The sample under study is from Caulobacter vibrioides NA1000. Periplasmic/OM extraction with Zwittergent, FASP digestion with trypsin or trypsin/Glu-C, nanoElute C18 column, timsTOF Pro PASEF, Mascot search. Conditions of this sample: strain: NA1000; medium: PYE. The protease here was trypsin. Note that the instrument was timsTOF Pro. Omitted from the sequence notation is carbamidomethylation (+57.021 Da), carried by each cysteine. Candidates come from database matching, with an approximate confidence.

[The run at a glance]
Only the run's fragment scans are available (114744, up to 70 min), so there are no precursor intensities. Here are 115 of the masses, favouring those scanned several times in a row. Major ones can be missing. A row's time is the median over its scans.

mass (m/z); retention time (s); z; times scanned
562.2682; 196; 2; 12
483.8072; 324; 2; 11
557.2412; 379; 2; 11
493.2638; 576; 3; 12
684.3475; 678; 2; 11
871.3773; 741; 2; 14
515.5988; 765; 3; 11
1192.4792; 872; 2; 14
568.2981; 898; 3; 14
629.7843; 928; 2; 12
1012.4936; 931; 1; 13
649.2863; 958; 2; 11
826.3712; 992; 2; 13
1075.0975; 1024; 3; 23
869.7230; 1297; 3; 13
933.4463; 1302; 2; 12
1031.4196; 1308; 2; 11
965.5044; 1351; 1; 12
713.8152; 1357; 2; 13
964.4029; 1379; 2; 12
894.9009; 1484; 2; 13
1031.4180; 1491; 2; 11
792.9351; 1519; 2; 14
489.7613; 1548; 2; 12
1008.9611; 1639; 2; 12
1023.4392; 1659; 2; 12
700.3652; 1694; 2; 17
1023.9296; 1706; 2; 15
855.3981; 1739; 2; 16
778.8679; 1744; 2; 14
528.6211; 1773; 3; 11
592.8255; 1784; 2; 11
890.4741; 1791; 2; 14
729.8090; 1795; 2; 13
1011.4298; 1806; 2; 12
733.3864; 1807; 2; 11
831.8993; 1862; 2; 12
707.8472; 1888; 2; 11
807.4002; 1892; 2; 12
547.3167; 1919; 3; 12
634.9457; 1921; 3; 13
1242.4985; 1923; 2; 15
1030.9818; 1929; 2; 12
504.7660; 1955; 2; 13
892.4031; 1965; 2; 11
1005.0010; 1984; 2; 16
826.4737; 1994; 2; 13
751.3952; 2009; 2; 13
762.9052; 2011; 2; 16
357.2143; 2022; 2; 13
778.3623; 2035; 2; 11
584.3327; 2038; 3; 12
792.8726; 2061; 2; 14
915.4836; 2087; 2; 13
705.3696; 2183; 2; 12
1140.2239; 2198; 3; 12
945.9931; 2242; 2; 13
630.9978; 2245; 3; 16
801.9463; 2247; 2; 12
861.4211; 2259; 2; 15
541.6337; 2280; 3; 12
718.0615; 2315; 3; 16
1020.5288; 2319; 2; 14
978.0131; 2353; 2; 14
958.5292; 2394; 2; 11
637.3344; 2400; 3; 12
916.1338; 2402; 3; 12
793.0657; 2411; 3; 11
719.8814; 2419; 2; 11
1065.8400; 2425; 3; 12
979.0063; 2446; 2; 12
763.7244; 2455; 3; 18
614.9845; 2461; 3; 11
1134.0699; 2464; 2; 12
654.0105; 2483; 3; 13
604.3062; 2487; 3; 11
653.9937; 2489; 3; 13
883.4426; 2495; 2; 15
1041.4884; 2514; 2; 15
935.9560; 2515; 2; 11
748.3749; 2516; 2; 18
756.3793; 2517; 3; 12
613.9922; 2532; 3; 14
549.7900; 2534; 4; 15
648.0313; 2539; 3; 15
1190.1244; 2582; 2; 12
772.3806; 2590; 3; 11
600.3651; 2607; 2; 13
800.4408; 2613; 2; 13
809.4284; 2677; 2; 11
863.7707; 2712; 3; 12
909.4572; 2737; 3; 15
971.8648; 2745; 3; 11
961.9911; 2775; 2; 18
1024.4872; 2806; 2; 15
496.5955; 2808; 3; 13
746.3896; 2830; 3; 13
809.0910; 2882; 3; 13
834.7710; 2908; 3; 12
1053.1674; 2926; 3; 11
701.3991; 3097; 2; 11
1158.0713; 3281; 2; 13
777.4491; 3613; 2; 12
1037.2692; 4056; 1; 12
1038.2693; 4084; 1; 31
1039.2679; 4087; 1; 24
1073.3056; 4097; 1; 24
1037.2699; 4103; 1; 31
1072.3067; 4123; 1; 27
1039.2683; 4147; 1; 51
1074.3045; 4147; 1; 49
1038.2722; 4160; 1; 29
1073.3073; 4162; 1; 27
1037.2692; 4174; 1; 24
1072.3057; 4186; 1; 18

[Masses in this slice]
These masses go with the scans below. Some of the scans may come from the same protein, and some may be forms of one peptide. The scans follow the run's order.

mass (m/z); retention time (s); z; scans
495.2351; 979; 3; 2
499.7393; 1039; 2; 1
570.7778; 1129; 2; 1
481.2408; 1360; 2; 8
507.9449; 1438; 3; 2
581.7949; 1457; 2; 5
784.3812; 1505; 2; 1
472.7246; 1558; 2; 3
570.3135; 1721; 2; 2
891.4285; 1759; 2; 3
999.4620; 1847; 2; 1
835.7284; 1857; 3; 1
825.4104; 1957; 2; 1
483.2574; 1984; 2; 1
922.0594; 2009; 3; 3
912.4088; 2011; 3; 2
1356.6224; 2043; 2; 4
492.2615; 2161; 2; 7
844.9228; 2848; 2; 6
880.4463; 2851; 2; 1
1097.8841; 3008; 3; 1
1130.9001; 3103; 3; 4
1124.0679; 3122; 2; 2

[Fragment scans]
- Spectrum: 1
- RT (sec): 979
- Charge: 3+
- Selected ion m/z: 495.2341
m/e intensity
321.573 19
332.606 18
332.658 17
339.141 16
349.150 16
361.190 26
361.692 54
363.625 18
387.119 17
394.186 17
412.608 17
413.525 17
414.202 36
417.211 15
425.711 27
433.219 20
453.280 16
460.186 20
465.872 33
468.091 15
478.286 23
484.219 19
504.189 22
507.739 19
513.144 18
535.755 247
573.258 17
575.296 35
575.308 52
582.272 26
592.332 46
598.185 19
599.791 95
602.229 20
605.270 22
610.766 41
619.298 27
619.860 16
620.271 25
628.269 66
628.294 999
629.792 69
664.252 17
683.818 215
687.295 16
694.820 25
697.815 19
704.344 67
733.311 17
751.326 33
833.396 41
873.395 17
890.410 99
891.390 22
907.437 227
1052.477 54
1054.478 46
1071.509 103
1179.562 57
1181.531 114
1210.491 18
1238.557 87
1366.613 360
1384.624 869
Explained peaks:
- y3 +FRR, 478.286
- y4 +N, 592.332
- y5++ +E, 361.190
- y6++ +E, 425.711
- y7 +G, 907.437
- y8++ +Y, 535.755
- y9++ +Q, 599.791
- y10++ +G, 628.294
- y11 +E, 1384.624
- b4, 414.202
- y4-NH3, 575.308
- y5-NH3, 704.344
- y6-NH3, 833.396
- y7-NH3, 890.410
- y9-NH3, 1181.531
- y10-NH3, 1238.557
- y11-H2O, 1366.613
- y11-H2O++, 683.818
- int. GQY, 349.150
Peptide matches:
1. VEGQYGEENFRR (high, 99%)
From: TonB-dependent receptor (CCNA_00210, A0A0H3C4Q2)

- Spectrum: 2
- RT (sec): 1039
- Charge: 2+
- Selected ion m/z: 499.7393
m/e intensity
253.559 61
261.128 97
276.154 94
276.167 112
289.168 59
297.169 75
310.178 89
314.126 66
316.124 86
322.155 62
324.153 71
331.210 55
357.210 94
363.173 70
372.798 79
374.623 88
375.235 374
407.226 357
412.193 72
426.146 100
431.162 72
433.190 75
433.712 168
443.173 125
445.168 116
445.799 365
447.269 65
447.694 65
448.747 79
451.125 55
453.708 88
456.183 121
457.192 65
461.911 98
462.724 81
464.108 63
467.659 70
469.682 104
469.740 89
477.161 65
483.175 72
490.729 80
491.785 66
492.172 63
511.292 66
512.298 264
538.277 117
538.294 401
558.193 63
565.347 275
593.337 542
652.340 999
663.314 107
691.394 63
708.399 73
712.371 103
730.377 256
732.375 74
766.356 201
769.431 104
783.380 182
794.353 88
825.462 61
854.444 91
Explained peaks:
- y2 +TR, 276.167
- y3 +V, 375.235
- y4 +Y, 538.294
- y5 +N, 652.340
- y6 +M, 783.380
- y6-NH3, 766.356
- y7-H2O++, 433.712
- b5-H2O, 443.173
- precursor-H2O++, 490.729
Peptide matches:
1. GGTMNYVTR (high, 99%)
From: TonB-dependent receptor (CCNA_00210, A0A0H3C4Q2)

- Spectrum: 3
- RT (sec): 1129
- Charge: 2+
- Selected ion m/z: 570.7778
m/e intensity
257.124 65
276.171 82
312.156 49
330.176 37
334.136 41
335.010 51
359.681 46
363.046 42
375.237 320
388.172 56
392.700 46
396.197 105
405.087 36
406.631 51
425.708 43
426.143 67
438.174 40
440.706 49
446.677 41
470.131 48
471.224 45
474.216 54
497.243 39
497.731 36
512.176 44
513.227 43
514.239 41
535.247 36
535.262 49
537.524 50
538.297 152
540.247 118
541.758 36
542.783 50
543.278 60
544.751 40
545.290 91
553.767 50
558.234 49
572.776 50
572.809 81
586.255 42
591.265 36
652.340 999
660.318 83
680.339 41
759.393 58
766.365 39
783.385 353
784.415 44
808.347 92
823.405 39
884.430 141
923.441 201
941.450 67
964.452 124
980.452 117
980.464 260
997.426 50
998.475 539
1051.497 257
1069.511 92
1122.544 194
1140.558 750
Relative to scan 2, this peptide measures about 142.08 Da heavier. The peaks in common include that scan's y2, y3, y4, y5 and y6.
Explained peaks:
- y2 +TR, 276.171
- y3 +V, 375.237
- y4 +Y, 538.297
- y5 +N, 652.340
- y6 +M, 783.385
- y7 +T, 884.430
- y8 +G, 941.450
- y8++, 471.224
- y9 +G, 998.475
- y10 +A, 1069.511
- y10++, 535.262
- b4, 257.124
- y6-NH3, 766.365
- y8-H2O, 923.441
- y9-H2O, 980.464
- y10-H2O, 1051.497
Peptide matches:
1. AAGGTMNYVTR (high, 99%)
From: TonB-dependent receptor (CCNA_00210, A0A0H3C4Q2)

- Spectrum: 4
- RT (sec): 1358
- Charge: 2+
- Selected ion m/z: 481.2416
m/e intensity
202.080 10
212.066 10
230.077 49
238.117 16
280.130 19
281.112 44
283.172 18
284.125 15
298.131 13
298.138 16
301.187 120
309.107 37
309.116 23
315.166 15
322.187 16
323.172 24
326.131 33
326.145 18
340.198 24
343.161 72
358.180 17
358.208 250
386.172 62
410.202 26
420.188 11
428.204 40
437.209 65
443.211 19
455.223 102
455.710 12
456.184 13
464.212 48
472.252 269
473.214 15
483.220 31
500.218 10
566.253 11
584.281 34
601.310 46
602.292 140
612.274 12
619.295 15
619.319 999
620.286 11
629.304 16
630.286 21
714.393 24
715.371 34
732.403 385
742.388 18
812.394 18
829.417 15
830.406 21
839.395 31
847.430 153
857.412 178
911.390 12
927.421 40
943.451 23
Explained peaks:
- y3 +PGK, 301.187
- y4 +G, 358.208
- y5 +N, 472.252
- y6 +F, 619.319
- y7 +I, 732.403
- y8 +D, 847.430
- b2 +ND, 230.077
- b3 +I, 343.161
- y4-H2O, 340.198
- y5-NH3, 455.223
- y6-NH3, 602.292
- y7-NH3, 715.371
- y8-H2O, 829.417
- y8-NH3, 830.406
- b2-H2O, 212.066
- b3-NH3, 326.131
- a2, 202.080
- a3, 315.166
- int. NGPG, 326.145
Peptide matches:
1. NDIFNGPGK (high, 99%)
From: TonB-dependent receptor (CCNA_00210, A0A0H3C4Q2)

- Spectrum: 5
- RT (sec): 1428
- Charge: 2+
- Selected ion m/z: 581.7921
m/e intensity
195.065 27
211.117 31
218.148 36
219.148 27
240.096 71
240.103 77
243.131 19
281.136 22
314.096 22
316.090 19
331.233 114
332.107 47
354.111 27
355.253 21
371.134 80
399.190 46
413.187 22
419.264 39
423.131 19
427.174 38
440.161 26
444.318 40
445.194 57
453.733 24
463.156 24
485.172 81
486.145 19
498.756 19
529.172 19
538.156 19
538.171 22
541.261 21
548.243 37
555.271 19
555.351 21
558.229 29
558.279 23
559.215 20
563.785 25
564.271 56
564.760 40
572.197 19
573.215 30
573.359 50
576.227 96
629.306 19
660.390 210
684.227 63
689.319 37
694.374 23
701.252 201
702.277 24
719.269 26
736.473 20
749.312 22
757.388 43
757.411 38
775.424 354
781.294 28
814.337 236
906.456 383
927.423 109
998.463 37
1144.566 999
Explained peaks:
- y2 +AK, 218.148
- y3 +I, 331.233
- y4 +L, 444.318
- y5 +E, 573.359
- y6 +S, 660.390
- y7 +D, 775.424
- y8 +M, 906.456
- y8++, 453.733
- b6, 719.269
- y5-H2O, 555.351
- y7-H2O, 757.411
- b2-NH3, 240.096
- b3-NH3, 371.134
- b4-H2O, 485.172
- b6-H2O, 701.252
- b7-H2O, 814.337
- b8-H2O, 927.423
- b9-H2O, 998.463
- int. EL, 243.131
- int. DSE-H2O, 314.096
- int. DSE, 332.107
- int. DSEL, 445.194
Peptide matches:
1. QQMDSELIAK (high, 99%)
From: TonB-dependent receptor (CCNA_00210, A0A0H3C4Q2)

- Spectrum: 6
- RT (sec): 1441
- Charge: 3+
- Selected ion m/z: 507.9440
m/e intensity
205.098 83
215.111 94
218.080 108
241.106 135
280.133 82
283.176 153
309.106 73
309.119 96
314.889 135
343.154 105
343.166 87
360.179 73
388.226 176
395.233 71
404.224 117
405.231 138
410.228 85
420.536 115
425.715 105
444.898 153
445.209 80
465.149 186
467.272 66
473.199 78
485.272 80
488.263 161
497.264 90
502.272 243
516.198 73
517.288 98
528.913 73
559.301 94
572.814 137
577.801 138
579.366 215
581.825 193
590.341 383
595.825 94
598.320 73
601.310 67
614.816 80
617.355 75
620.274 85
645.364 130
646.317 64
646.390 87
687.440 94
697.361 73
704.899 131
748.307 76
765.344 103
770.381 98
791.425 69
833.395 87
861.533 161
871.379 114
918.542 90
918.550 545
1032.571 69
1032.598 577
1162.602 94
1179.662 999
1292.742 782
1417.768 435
Relative to scan 4, the neutral mass is about 560.34 Da heavier. Recurring here: that scan's b3. Moved by the same mass: that scan's y3 to 861.533 (y7 here), y4 to 918.550 (y8 here), y5 to 1032.598 (y9 here), y6 to 1179.662 (y10 here), y7 to 1292.742 (y11 here).
Explained peaks:
- y4, 579.366
- y7 +PGK, 861.533
- y8 +G, 918.550
- y9 +N, 1032.598
- y10 +F, 1179.662
- y10++, 590.341
- y11 +I, 1292.742
- b3 +NDI, 343.166
- y10-NH3++, 581.825
- b4-NH3, 473.199
- b11-H2O++, 601.310
- precursor-NH3+++, 502.272
- int. PGK, 283.176
Peptide matches:
1. NDIFNGPGKIYKR (high, 99%)
From: TonB-dependent receptor (CCNA_00210, A0A0H3C4Q2)

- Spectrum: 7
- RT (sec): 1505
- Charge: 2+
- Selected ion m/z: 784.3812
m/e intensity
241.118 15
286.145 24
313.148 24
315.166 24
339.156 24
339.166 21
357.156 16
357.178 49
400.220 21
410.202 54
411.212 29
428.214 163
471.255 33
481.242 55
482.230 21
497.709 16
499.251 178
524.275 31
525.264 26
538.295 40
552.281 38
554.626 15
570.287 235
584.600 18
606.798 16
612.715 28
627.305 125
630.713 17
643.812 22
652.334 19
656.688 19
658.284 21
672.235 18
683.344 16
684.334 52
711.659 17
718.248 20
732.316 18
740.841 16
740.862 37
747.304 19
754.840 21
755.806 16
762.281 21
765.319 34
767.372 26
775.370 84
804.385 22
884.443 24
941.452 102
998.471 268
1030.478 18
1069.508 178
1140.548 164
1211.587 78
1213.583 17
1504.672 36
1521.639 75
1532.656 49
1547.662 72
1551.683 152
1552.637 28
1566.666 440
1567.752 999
Relative to scan 3, this peptide measures about 427.21 Da heavier. Recurring here: scan 3's y4, y5, y7, y8, y9 and y10. Moved by the same mass: that scan's b4 to 684.334 (b9 here).
Explained peaks:
- y4, 538.295
- y5 +N, 652.334
- y7 +TM, 884.443
- y8 +G, 941.452
- y9 +G, 998.471
- y10 +A, 1069.508
- y11 +A, 1140.548
- y12 +A, 1211.587
- y15++ +PTA, 740.862
- b3 +SPT, 286.145
- b4 +A, 357.178
- b5 +A, 428.214
- b6 +A, 499.251
- b7 +A, 570.287
- b8 +G, 627.305
- b9 +G, 684.334
- b12 +TMN, 1030.478
- y14-H2O++, 683.344
- b4-H2O, 339.166
- b5-H2O, 410.202
- b6-H2O, 481.242
- b7-H2O, 552.281
- b10-H2O, 767.372
- a5, 400.220
- a6, 471.255
- precursor-H2O++, 775.370
- precursor, 1567.752
- int. TAAA, 315.166
Peptide matches:
1. SPTAAAAGGTMNYVTR (high, 99%)
From: TonB-dependent receptor (CCNA_00210, A0A0H3C4Q2)

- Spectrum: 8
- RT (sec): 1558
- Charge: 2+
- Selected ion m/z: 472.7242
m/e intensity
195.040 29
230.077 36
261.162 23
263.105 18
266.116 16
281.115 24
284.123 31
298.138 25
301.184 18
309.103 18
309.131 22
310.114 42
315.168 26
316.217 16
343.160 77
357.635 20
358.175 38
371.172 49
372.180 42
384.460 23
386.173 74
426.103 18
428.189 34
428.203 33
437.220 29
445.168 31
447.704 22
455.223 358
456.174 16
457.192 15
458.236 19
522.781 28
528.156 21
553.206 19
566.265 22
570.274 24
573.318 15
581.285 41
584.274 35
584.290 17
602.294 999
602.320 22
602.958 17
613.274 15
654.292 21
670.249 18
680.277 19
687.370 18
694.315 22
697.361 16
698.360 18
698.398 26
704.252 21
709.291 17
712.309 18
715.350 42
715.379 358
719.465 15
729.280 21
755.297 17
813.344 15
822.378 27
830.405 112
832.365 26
Relative to scan 4, the neutral mass is about 17.03 Da lighter. Shared peaks include that scan's b2, b3 and y3. Moved by the same mass: scan 4's y5 to 455.223, y6 to 602.294, y7 to 715.379, y8 to 830.405.
Explained peaks:
- y3 +PGK, 301.184
- y5 +N(-nh3)G, 455.223
- y6 +F, 602.294
- y7 +I, 715.379
- y8 +D, 830.405
- b2 +ND, 230.077
- b3 +I, 343.160
- a3, 315.168
- int. IF, 261.162
- int. IFN(-nh3), 358.175
Peptide matches:
1. NDIFN(-nh3)GPGK (low, 60%)
2. another sequence or form (low, 40%)
From: TonB-dependent receptor (CCNA_00210, A0A0H3C4Q2), if the peptide is right

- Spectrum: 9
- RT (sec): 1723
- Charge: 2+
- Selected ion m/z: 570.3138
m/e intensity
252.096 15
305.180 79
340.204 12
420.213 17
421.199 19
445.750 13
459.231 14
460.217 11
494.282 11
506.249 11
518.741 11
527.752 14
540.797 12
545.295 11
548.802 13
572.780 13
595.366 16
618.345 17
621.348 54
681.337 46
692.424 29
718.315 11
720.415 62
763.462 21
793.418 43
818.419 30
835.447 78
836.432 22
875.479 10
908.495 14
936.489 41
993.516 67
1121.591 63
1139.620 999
Explained peaks:
- y3 +TGK, 305.180
- y4 +D, 420.213
- y6 +VV, 618.345
- b5, 621.348
- b6 +V, 720.415
- b7 +D, 835.447
- b8 +T, 936.489
- b9 +G, 993.516
- b7-NH3, 818.419
- a6, 692.424
- a8, 908.495
- precursor, 1139.620
Peptide matches:
1. RFFAVVDTGK (high, 99%)
From: TonB-dependent receptor (CCNA_00210, A0A0H3C4Q2)

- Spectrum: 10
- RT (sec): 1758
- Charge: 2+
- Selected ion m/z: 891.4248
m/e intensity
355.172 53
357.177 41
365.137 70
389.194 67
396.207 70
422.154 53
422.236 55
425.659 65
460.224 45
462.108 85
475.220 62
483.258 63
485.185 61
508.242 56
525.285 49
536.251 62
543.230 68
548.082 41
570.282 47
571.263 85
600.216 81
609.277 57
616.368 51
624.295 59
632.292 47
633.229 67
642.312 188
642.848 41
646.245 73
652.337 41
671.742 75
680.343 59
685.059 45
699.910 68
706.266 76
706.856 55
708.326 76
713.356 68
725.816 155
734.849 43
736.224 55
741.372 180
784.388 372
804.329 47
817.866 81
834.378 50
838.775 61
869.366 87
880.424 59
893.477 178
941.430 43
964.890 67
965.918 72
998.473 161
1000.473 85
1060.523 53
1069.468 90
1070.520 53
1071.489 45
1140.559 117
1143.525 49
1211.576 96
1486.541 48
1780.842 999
Against scan 7, the neutral mass is about 214.09 Da heavier. Shared peaks include that scan's y5, y9, y11 and y12. Shifted by that mass: that scan's b4 to 571.263 (b6 here), b5 to 642.312 (b7 here), b7 to 784.388 (b9 here).
Explained peaks:
- y5, 652.337
- y9, 998.473
- y11 +AA, 1140.559
- y12 +A, 1211.576
- b6, 571.263
- b7 +A, 642.312
- b8 +A, 713.356
- b9 +A, 784.388
- b7-H2O, 624.295
- b11-H2O, 880.424
- int. SPTA, 357.177
- int. PTAAAA, 483.258
Peptide matches:
1. VDSPTAAAAGGTMNYVTR (medium, 70%)
2. another sequence or form (very low, 30%)
From: TonB-dependent receptor (CCNA_00210, A0A0H3C4Q2), if the peptide is right

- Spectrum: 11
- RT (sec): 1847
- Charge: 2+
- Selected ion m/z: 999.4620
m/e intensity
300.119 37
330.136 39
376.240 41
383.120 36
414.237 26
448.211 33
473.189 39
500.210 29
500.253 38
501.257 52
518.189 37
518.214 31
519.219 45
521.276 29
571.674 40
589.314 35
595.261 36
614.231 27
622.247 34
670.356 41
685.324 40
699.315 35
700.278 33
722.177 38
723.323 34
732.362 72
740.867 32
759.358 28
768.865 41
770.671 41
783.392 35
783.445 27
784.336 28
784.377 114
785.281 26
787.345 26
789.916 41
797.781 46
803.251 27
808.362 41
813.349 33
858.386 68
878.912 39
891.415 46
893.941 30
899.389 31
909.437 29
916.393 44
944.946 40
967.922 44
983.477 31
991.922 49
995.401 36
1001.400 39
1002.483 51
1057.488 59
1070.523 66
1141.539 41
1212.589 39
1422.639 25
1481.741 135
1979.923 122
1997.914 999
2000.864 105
Relative to scan 7, the neutral mass is about 430.16 Da heavier. Shared peaks include that scan's y15++. Shifted by that mass: that scan's b4 to 787.345 (b8 here), b5 to 858.386 (b9 here), b8 to 1057.488 (b12 here).
Explained peaks:
- y6, 783.392
- y15++, 740.867
- y16++ +S, 784.377
- y18++ +VD, 891.415
- b5, 518.214
- b8 +PTA, 787.345
- b9 +A, 858.386
- b12 +AAG, 1057.488
- y4-NH3, 521.276
- y15-NH3++, 732.362
- a8, 759.358
Peptide matches:
1. TDVDSPTAAAAGGTMNYVTR (medium, 70%)
2. another sequence or form (very low, 30%)
From: TonB-dependent receptor (CCNA_00210, A0A0H3C4Q2), if the peptide is right

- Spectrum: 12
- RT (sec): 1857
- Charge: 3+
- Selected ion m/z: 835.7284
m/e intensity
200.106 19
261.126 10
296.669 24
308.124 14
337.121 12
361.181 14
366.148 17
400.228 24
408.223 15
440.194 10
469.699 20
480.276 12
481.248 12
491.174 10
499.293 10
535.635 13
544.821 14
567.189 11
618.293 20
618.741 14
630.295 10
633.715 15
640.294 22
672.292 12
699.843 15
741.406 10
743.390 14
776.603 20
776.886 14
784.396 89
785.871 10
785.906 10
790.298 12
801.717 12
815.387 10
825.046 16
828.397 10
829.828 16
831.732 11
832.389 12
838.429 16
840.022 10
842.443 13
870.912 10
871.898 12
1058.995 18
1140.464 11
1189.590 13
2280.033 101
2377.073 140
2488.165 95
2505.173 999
Explained peaks:
- y4++, 296.669
- y15++, 870.912
- y18++ +NDF, 1058.995
- y19 +Y, 2280.033
- y20 +P, 2377.073
- b5, 618.293
- b15++, 828.397
- precursor, 2505.173
Peptide matches:
1. KPYNDFGVTVEGQYGEENFRR (fairly high, 90%)
From: TonB-dependent receptor (CCNA_00210, A0A0H3C4Q2)

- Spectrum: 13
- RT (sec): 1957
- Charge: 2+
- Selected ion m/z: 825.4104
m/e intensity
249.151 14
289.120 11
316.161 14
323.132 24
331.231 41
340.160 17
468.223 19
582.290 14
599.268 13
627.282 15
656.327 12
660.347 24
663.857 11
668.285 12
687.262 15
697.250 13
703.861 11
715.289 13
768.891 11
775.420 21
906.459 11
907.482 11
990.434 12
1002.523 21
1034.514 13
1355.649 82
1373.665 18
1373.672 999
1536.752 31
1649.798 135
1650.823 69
Against scan 5, this peptide measures about 487.24 Da heavier. Shared peaks include that scan's y3, y7 and y8.
Explained peaks:
- y3 +IAK, 331.231
- y7, 775.420
- y8 +M, 906.459
- y9 +Q, 1034.514
- y12 +PNQ, 1373.672
- b8, 990.434
- y12-H2O, 1355.649
- int. PNQ, 340.160
- int. PNQQ, 468.223
Peptide matches:
1. IYPNQQMDSELIAK (high, 99%)
From: TonB-dependent receptor (CCNA_00210, A0A0H3C4Q2)

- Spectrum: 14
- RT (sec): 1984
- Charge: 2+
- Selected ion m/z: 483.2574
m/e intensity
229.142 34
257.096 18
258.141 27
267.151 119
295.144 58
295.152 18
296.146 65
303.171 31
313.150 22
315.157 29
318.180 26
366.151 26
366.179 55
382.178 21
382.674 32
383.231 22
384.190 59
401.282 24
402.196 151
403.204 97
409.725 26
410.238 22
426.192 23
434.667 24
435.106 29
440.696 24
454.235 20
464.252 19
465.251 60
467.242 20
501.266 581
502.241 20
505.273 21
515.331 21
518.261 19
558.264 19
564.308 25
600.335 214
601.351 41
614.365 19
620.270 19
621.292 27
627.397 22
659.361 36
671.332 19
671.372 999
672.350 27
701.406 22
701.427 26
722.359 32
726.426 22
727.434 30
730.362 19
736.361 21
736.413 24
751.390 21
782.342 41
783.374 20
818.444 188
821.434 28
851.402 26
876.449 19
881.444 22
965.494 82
Explained peaks:
- y4, 402.196
- y5 +V, 501.266
- y6 +V, 600.335
- y7 +A, 671.372
- y8 +F, 818.444
- y8++, 409.725
- b2 +FF, 295.144
- b3 +A, 366.179
- b4 +V, 465.251
- b5 +V, 564.308
- y4-H2O, 384.190
- a2, 267.151
- int. FAV, 318.180
Peptide matches:
1. FFAVVDT(-h2o)GK (low, 50%)
2. FFAVVD(-h2o)TGK (low, 40%)
From: TonB-dependent receptor (CCNA_00210, A0A0H3C4Q2)

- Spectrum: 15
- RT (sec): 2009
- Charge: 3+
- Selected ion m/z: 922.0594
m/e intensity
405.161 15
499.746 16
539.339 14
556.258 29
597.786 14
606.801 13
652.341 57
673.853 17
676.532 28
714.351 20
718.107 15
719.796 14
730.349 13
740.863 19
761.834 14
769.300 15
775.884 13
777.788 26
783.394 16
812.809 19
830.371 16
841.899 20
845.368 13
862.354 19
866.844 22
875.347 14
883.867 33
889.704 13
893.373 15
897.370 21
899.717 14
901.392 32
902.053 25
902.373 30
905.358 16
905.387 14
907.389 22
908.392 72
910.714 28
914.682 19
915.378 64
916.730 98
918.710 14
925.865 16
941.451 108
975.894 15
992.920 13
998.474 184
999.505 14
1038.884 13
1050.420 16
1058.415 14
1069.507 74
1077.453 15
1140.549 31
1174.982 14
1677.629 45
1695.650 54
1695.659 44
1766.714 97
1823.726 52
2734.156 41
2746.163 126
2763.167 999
Explained peaks:
- y5, 652.341
- y6 +M, 783.394
- y8 +GT, 941.451
- y9 +G, 998.474
- y9++, 499.746
- y10 +A, 1069.507
- y11 +A, 1140.549
- y15++, 740.863
- y17++ +DS, 841.899
- b7, 714.351
- b17, 1695.659
- b18 +A, 1766.714
- b19 +G, 1823.726
- y12-NH3++, 597.786
- b17-H2O, 1677.629
Peptide matches:
1. VDVNQGTTDVDSPTAAAAGGTMNYVTR and an iron(III) ion in place of three protons (+52.911 Da), position not fixed by the fragments (low, 40%)
2. another sequence or form (low, 60%)
From: TonB-dependent receptor (CCNA_00210, A0A0H3C4Q2), if the peptide is right

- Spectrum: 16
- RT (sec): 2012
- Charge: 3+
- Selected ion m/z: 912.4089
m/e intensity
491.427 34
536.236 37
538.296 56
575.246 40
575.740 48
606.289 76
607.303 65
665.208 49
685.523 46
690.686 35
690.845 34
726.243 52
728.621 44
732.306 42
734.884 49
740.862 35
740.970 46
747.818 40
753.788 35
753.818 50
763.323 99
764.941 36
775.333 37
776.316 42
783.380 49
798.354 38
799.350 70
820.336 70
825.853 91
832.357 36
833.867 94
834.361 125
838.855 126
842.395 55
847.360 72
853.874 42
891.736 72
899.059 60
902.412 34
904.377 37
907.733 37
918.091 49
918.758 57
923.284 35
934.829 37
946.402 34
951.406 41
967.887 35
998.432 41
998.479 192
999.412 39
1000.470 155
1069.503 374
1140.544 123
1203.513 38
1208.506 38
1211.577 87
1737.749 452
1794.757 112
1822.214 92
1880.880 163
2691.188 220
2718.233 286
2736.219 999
Explained peaks:
- y4, 538.296
- y6 +MN, 783.380
- y9 +GGT, 998.479
- y10 +A, 1069.503
- y11 +A, 1140.544
- y12 +A, 1211.577
- y12++, 606.289
- y15++ +PTA, 740.862
- y17++ +D(al)S, 853.874
- b18, 1737.749
- b19 +G, 1794.757
- b8-NH3, 798.354
Peptide matches:
1. VDVNQGTTDVDSPTAAAAGGTMNYVTR with an aluminium ion in place of three protons (+23.958 Da) (unlocalised) (low, 40%)
2. another sequence or form (low, 60%)
From: TonB-dependent receptor (CCNA_00210, A0A0H3C4Q2), if the peptide is right

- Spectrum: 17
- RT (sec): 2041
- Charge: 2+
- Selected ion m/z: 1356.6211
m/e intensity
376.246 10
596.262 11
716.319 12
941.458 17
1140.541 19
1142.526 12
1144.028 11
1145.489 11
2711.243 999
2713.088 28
Explained peaks:
- y8, 941.458
- y11 +AAG, 1140.541
- y23++, 1142.526
- b11, 1145.489
- b6-H2O, 596.262
Peptide matches:
1. VDVN(deam)QGTTDVDSPTAAAAGGTMNYVTR (low, 50%)
2. VDVNQ(deam)GTTDVDSPTAAAAGGTMNYVTR (very low, 5%)
3. another sequence or form (low, 45%)
From: TonB-dependent receptor (CCNA_00210, A0A0H3C4Q2), if the peptide is right

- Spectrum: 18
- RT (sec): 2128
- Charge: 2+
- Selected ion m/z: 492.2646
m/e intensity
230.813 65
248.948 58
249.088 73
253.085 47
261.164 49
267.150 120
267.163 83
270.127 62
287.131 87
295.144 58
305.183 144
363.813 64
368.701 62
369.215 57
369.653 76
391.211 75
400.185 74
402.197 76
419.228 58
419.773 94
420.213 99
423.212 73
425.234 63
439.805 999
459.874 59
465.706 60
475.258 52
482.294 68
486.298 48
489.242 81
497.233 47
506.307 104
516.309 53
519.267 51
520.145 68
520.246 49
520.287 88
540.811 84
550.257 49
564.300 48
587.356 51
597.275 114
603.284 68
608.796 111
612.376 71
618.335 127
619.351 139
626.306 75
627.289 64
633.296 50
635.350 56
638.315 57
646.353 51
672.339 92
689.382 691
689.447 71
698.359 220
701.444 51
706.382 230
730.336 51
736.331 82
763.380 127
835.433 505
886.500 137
Relative to scan 9, this peptide measures about 156.10 Da lighter. Shared peaks include that scan's y3, y4 and y6.
Explained peaks:
- y3 +TGK, 305.183
- y4 +D, 420.213
- y5 +V, 519.267
- y6 +V, 618.335
- y7 +A, 689.382
- b2 +FF, 295.144
- y4-H2O, 402.197
- a2, 267.150
Peptide matches:
1. FFAVVDTGK (high, 99%)
From: TonB-dependent receptor (CCNA_00210, A0A0H3C4Q2)

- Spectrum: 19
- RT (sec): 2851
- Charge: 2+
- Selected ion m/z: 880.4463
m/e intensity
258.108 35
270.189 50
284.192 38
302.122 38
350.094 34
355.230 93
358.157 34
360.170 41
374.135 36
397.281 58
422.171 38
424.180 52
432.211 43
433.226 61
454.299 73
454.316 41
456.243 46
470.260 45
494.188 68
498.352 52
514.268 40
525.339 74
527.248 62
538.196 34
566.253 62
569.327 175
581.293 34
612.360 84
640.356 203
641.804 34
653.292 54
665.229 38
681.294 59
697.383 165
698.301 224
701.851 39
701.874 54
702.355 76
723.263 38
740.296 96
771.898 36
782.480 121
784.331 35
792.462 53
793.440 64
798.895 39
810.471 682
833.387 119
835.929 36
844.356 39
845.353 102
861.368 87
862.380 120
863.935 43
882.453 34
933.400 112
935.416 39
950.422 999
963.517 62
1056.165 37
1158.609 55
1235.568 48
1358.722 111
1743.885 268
Explained peaks:
- y4, 424.180
- y7 +NDS, 740.296
- y9 +PL, 950.422
- y12 +DGI, 1235.568
- b3 +VAL, 284.192
- b4 +L, 397.281
- b5 +Q, 525.339
- b6 +D, 640.356
- b7 +G, 697.383
- b8 +I, 810.471
- y5-NH3, 494.188
- y7-NH3, 723.263
- y9-NH3, 933.400
- b8-H2O, 792.462
- b8-NH3, 793.440
- a8, 782.480
- int. LLQD, 470.260
- int. PLNDS, 527.248
Peptide matches:
1. VALLQDGIPLNDSGNYA (high, 99%)
From: TonB-dependent receptor (CCNA_00210, A0A0H3C4Q2)

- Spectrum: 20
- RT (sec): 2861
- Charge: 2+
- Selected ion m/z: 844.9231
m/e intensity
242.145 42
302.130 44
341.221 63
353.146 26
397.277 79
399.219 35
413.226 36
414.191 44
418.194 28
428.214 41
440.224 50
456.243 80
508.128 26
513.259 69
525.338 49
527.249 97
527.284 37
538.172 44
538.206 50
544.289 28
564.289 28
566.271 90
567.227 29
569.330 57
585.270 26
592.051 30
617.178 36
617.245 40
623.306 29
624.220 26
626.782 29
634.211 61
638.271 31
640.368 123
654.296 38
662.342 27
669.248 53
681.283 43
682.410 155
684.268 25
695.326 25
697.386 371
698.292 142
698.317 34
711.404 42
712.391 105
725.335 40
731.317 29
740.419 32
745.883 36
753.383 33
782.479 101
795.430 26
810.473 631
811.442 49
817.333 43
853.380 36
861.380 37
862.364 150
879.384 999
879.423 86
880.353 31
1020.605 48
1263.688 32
Against scan 19, this peptide measures about 71.05 Da lighter. Shared peaks include scan 19's b4, b5, b6, b7 and b8. Shifted by that mass: that scan's y7 to 669.248 (y6 here), y9 to 879.384 (y8 here).
Explained peaks:
- y3 +GNY, 353.146
- y6 +NDS, 669.248
- y8 +PL, 879.384
- b4, 397.277
- b5 +Q, 525.338
- b6 +D, 640.368
- b7 +G, 697.386
- b8 +I, 810.473
- b10 +PL, 1020.605
- y5-NH3, 538.172
- y8-H2O, 861.380
- y8-NH3, 862.364
- a8, 782.479
- int. PLNDS, 527.249
Peptide matches:
1. VALLQDGIPLNDSGNY (fairly high, 90%)
From: TonB-dependent receptor (CCNA_00210, A0A0H3C4Q2)

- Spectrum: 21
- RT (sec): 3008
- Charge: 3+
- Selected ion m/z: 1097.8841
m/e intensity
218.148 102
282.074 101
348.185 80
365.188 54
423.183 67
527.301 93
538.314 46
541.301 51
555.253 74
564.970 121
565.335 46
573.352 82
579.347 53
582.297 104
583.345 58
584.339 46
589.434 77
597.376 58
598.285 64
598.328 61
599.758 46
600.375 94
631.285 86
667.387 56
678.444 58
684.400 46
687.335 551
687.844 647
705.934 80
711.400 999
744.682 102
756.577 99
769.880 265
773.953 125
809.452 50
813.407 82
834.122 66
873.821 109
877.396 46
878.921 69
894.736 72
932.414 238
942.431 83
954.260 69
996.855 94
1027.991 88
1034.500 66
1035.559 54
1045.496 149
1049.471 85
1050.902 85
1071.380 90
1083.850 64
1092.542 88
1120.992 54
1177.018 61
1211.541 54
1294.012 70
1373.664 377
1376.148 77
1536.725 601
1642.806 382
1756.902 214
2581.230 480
Explained peaks:
- y2 +AK, 218.148
- y5 +ELI, 573.352
- y9, 1034.500
- y12 +PNQ, 1373.664
- y12++, 687.335
- y13 +Y, 1536.725
- y18++, 1027.991
- y23, 2581.230
- y25++ +GI, 1376.148
- b5, 541.301
- b6 +G, 598.328
- b7 +I, 711.400
- b10 +PLN, 1035.559
- b16, 1642.806
- y21-H2O++, 1177.018
Peptide matches:
1. ALLQDGIPLNDSGNYAIYPNQQMDSELIAK (fairly high, 90%)
From: TonB-dependent receptor (CCNA_00210, A0A0H3C4Q2)

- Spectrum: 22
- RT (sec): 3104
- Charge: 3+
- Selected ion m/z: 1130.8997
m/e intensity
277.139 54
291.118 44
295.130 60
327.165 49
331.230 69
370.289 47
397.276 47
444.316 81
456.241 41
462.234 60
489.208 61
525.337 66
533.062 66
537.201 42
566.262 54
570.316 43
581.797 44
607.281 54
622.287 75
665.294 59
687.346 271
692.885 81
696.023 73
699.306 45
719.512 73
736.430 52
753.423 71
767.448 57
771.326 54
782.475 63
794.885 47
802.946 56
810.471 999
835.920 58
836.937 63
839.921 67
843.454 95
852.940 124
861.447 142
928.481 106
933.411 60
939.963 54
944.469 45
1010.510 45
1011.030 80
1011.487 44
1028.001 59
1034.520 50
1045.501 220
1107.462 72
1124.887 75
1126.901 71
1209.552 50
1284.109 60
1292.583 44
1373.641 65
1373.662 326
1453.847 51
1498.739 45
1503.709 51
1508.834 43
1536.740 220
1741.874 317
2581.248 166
Relative to scan 21, this peptide measures about 99.05 Da heavier. Recurring here: that scan's y9, y12, y12++, y13, y18++ and y23. Shifted by that mass: that scan's b16 to 1741.874 (b17 here).
Explained peaks:
- y3 +IAK, 331.230
- y4 +L, 444.316
- y9, 1034.520
- y10++ +Q, 581.797
- y12 +PN, 1373.662
- y12++, 687.346
- y13 +Y, 1536.740
- y18++, 1028.001
- y23, 2581.248
- b4, 397.276
- b5 +Q, 525.337
- b8 +DGI, 810.471
- b17, 1741.874
- a8, 782.475
- precursor-H2O+++, 1124.887
- int. NYAI, 462.234
Peptide matches:
1. VALLQDGIPLNDSGNYAIYPNQQMDSELIAK (fairly high, 90%)
From: TonB-dependent receptor (CCNA_00210, A0A0H3C4Q2)

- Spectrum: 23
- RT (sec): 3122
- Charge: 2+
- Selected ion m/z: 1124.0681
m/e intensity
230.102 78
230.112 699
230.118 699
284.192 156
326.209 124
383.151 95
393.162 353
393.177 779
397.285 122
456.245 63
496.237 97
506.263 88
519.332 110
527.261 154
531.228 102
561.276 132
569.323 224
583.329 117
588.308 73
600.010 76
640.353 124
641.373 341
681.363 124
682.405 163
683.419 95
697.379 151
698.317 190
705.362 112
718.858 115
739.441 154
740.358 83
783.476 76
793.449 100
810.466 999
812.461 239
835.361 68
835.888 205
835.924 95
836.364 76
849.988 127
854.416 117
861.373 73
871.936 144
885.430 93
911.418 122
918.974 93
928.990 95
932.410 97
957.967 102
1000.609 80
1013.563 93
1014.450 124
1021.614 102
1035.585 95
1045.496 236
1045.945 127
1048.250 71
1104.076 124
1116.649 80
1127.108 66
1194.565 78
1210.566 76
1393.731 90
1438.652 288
Relative to scan 19, the neutral mass is about 487.24 Da heavier. The peaks in common include scan 19's b3, b4, b7 and b8. Moved by the same mass: scan 19's y4 to 911.418 (y8 here).
Explained peaks:
- y2 +PN, 230.112
- y3 +Y, 393.177
- y4 +I, 506.263
- y6 +YA, 740.358
- y7 +N, 854.416
- y8 +G, 911.418
- b3 +VAL, 284.192
- b4 +L, 397.285
- b7 +QDG, 697.379
- b8 +I, 810.466
- b14, 1393.731
- b8-NH3, 793.449
- b11-H2O, 1116.649
Peptide matches:
1. VALLQDGIPLNDSGNYAIYPN (high, 99%)
From: TonB-dependent receptor (CCNA_00210, A0A0H3C4Q2)

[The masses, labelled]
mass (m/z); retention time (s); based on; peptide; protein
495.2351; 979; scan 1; VEGQYGEENFRR; TonB-dependent receptor (A0A0H3C4Q2)
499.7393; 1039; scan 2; GGTMNYVTR; TonB-dependent receptor (A0A0H3C4Q2)
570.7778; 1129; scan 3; AAGGTMNYVTR; TonB-dependent receptor (A0A0H3C4Q2)
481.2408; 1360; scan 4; NDIFNGPGK; TonB-dependent receptor (A0A0H3C4Q2)
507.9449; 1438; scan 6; NDIFNGPGKIYKR; TonB-dependent receptor (A0A0H3C4Q2)
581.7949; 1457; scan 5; QQMDSELIAK; TonB-dependent receptor (A0A0H3C4Q2)
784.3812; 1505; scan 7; SPTAAAAGGTMNYVTR; TonB-dependent receptor (A0A0H3C4Q2)
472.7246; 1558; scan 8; NDIFN(-nh3)GPGK (uncertain); TonB-dependent receptor (A0A0H3C4Q2), if the peptide is right
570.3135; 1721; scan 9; RFFAVVDTGK; TonB-dependent receptor (A0A0H3C4Q2)
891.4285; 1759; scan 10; VDSPTAAAAGGTMNYVTR (uncertain); TonB-dependent receptor (A0A0H3C4Q2), if the peptide is right
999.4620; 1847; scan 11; TDVDSPTAAAAGGTMNYVTR (uncertain); TonB-dependent receptor (A0A0H3C4Q2), if the peptide is right
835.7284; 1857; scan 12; KPYNDFGVTVEGQYGEENFRR; TonB-dependent receptor (A0A0H3C4Q2)
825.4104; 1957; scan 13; IYPNQQMDSELIAK; TonB-dependent receptor (A0A0H3C4Q2)
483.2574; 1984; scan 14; FFAVVDT(-h2o)GK (site uncertain); TonB-dependent receptor (A0A0H3C4Q2)
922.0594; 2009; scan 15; VDVNQGTTDVDSPTAAAAGGTMNYVTR + an iron(III) ion in place of three protons (+52.911 Da) (site open) (only a guess); TonB-dependent receptor (A0A0H3C4Q2), if the peptide is right
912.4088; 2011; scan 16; VDVNQGTTDVDSPTAAAAGGTMNYVTR plus an aluminium ion in place of three protons (+23.958 Da), site not determined (only a guess); TonB-dependent receptor (A0A0H3C4Q2), if the peptide is right
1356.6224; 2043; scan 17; VDVN(deam)QGTTDVDSPTAAAAGGTMNYVTR (only a guess); TonB-dependent receptor (A0A0H3C4Q2), if the peptide is right
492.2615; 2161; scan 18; FFAVVDTGK; TonB-dependent receptor (A0A0H3C4Q2)
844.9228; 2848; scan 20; VALLQDGIPLNDSGNY; TonB-dependent receptor (A0A0H3C4Q2)
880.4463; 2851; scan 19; VALLQDGIPLNDSGNYA; TonB-dependent receptor (A0A0H3C4Q2)
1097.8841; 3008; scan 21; ALLQDGIPLNDSGNYAIYPNQQMDSELIAK; TonB-dependent receptor (A0A0H3C4Q2)
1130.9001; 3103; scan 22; VALLQDGIPLNDSGNYAIYPNQQMDSELIAK; TonB-dependent receptor (A0A0H3C4Q2)
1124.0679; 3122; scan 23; VALLQDGIPLNDSGNYAIYPN; TonB-dependent receptor (A0A0H3C4Q2)

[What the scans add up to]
- Scans 1, 2, 3, 4, 5, 6, 7, 9, 12, 13, 14, 18, 19, 20, 21, 22 and 23: 16 peptides of TonB-dependent receptor (CCNA_00210, A0A0H3C4Q2). These scans cover residues 111-141, 153-198 and 215-227 of its 803 residues. Scans 8, 10, 11, 15, 16 and 17 may belong here too.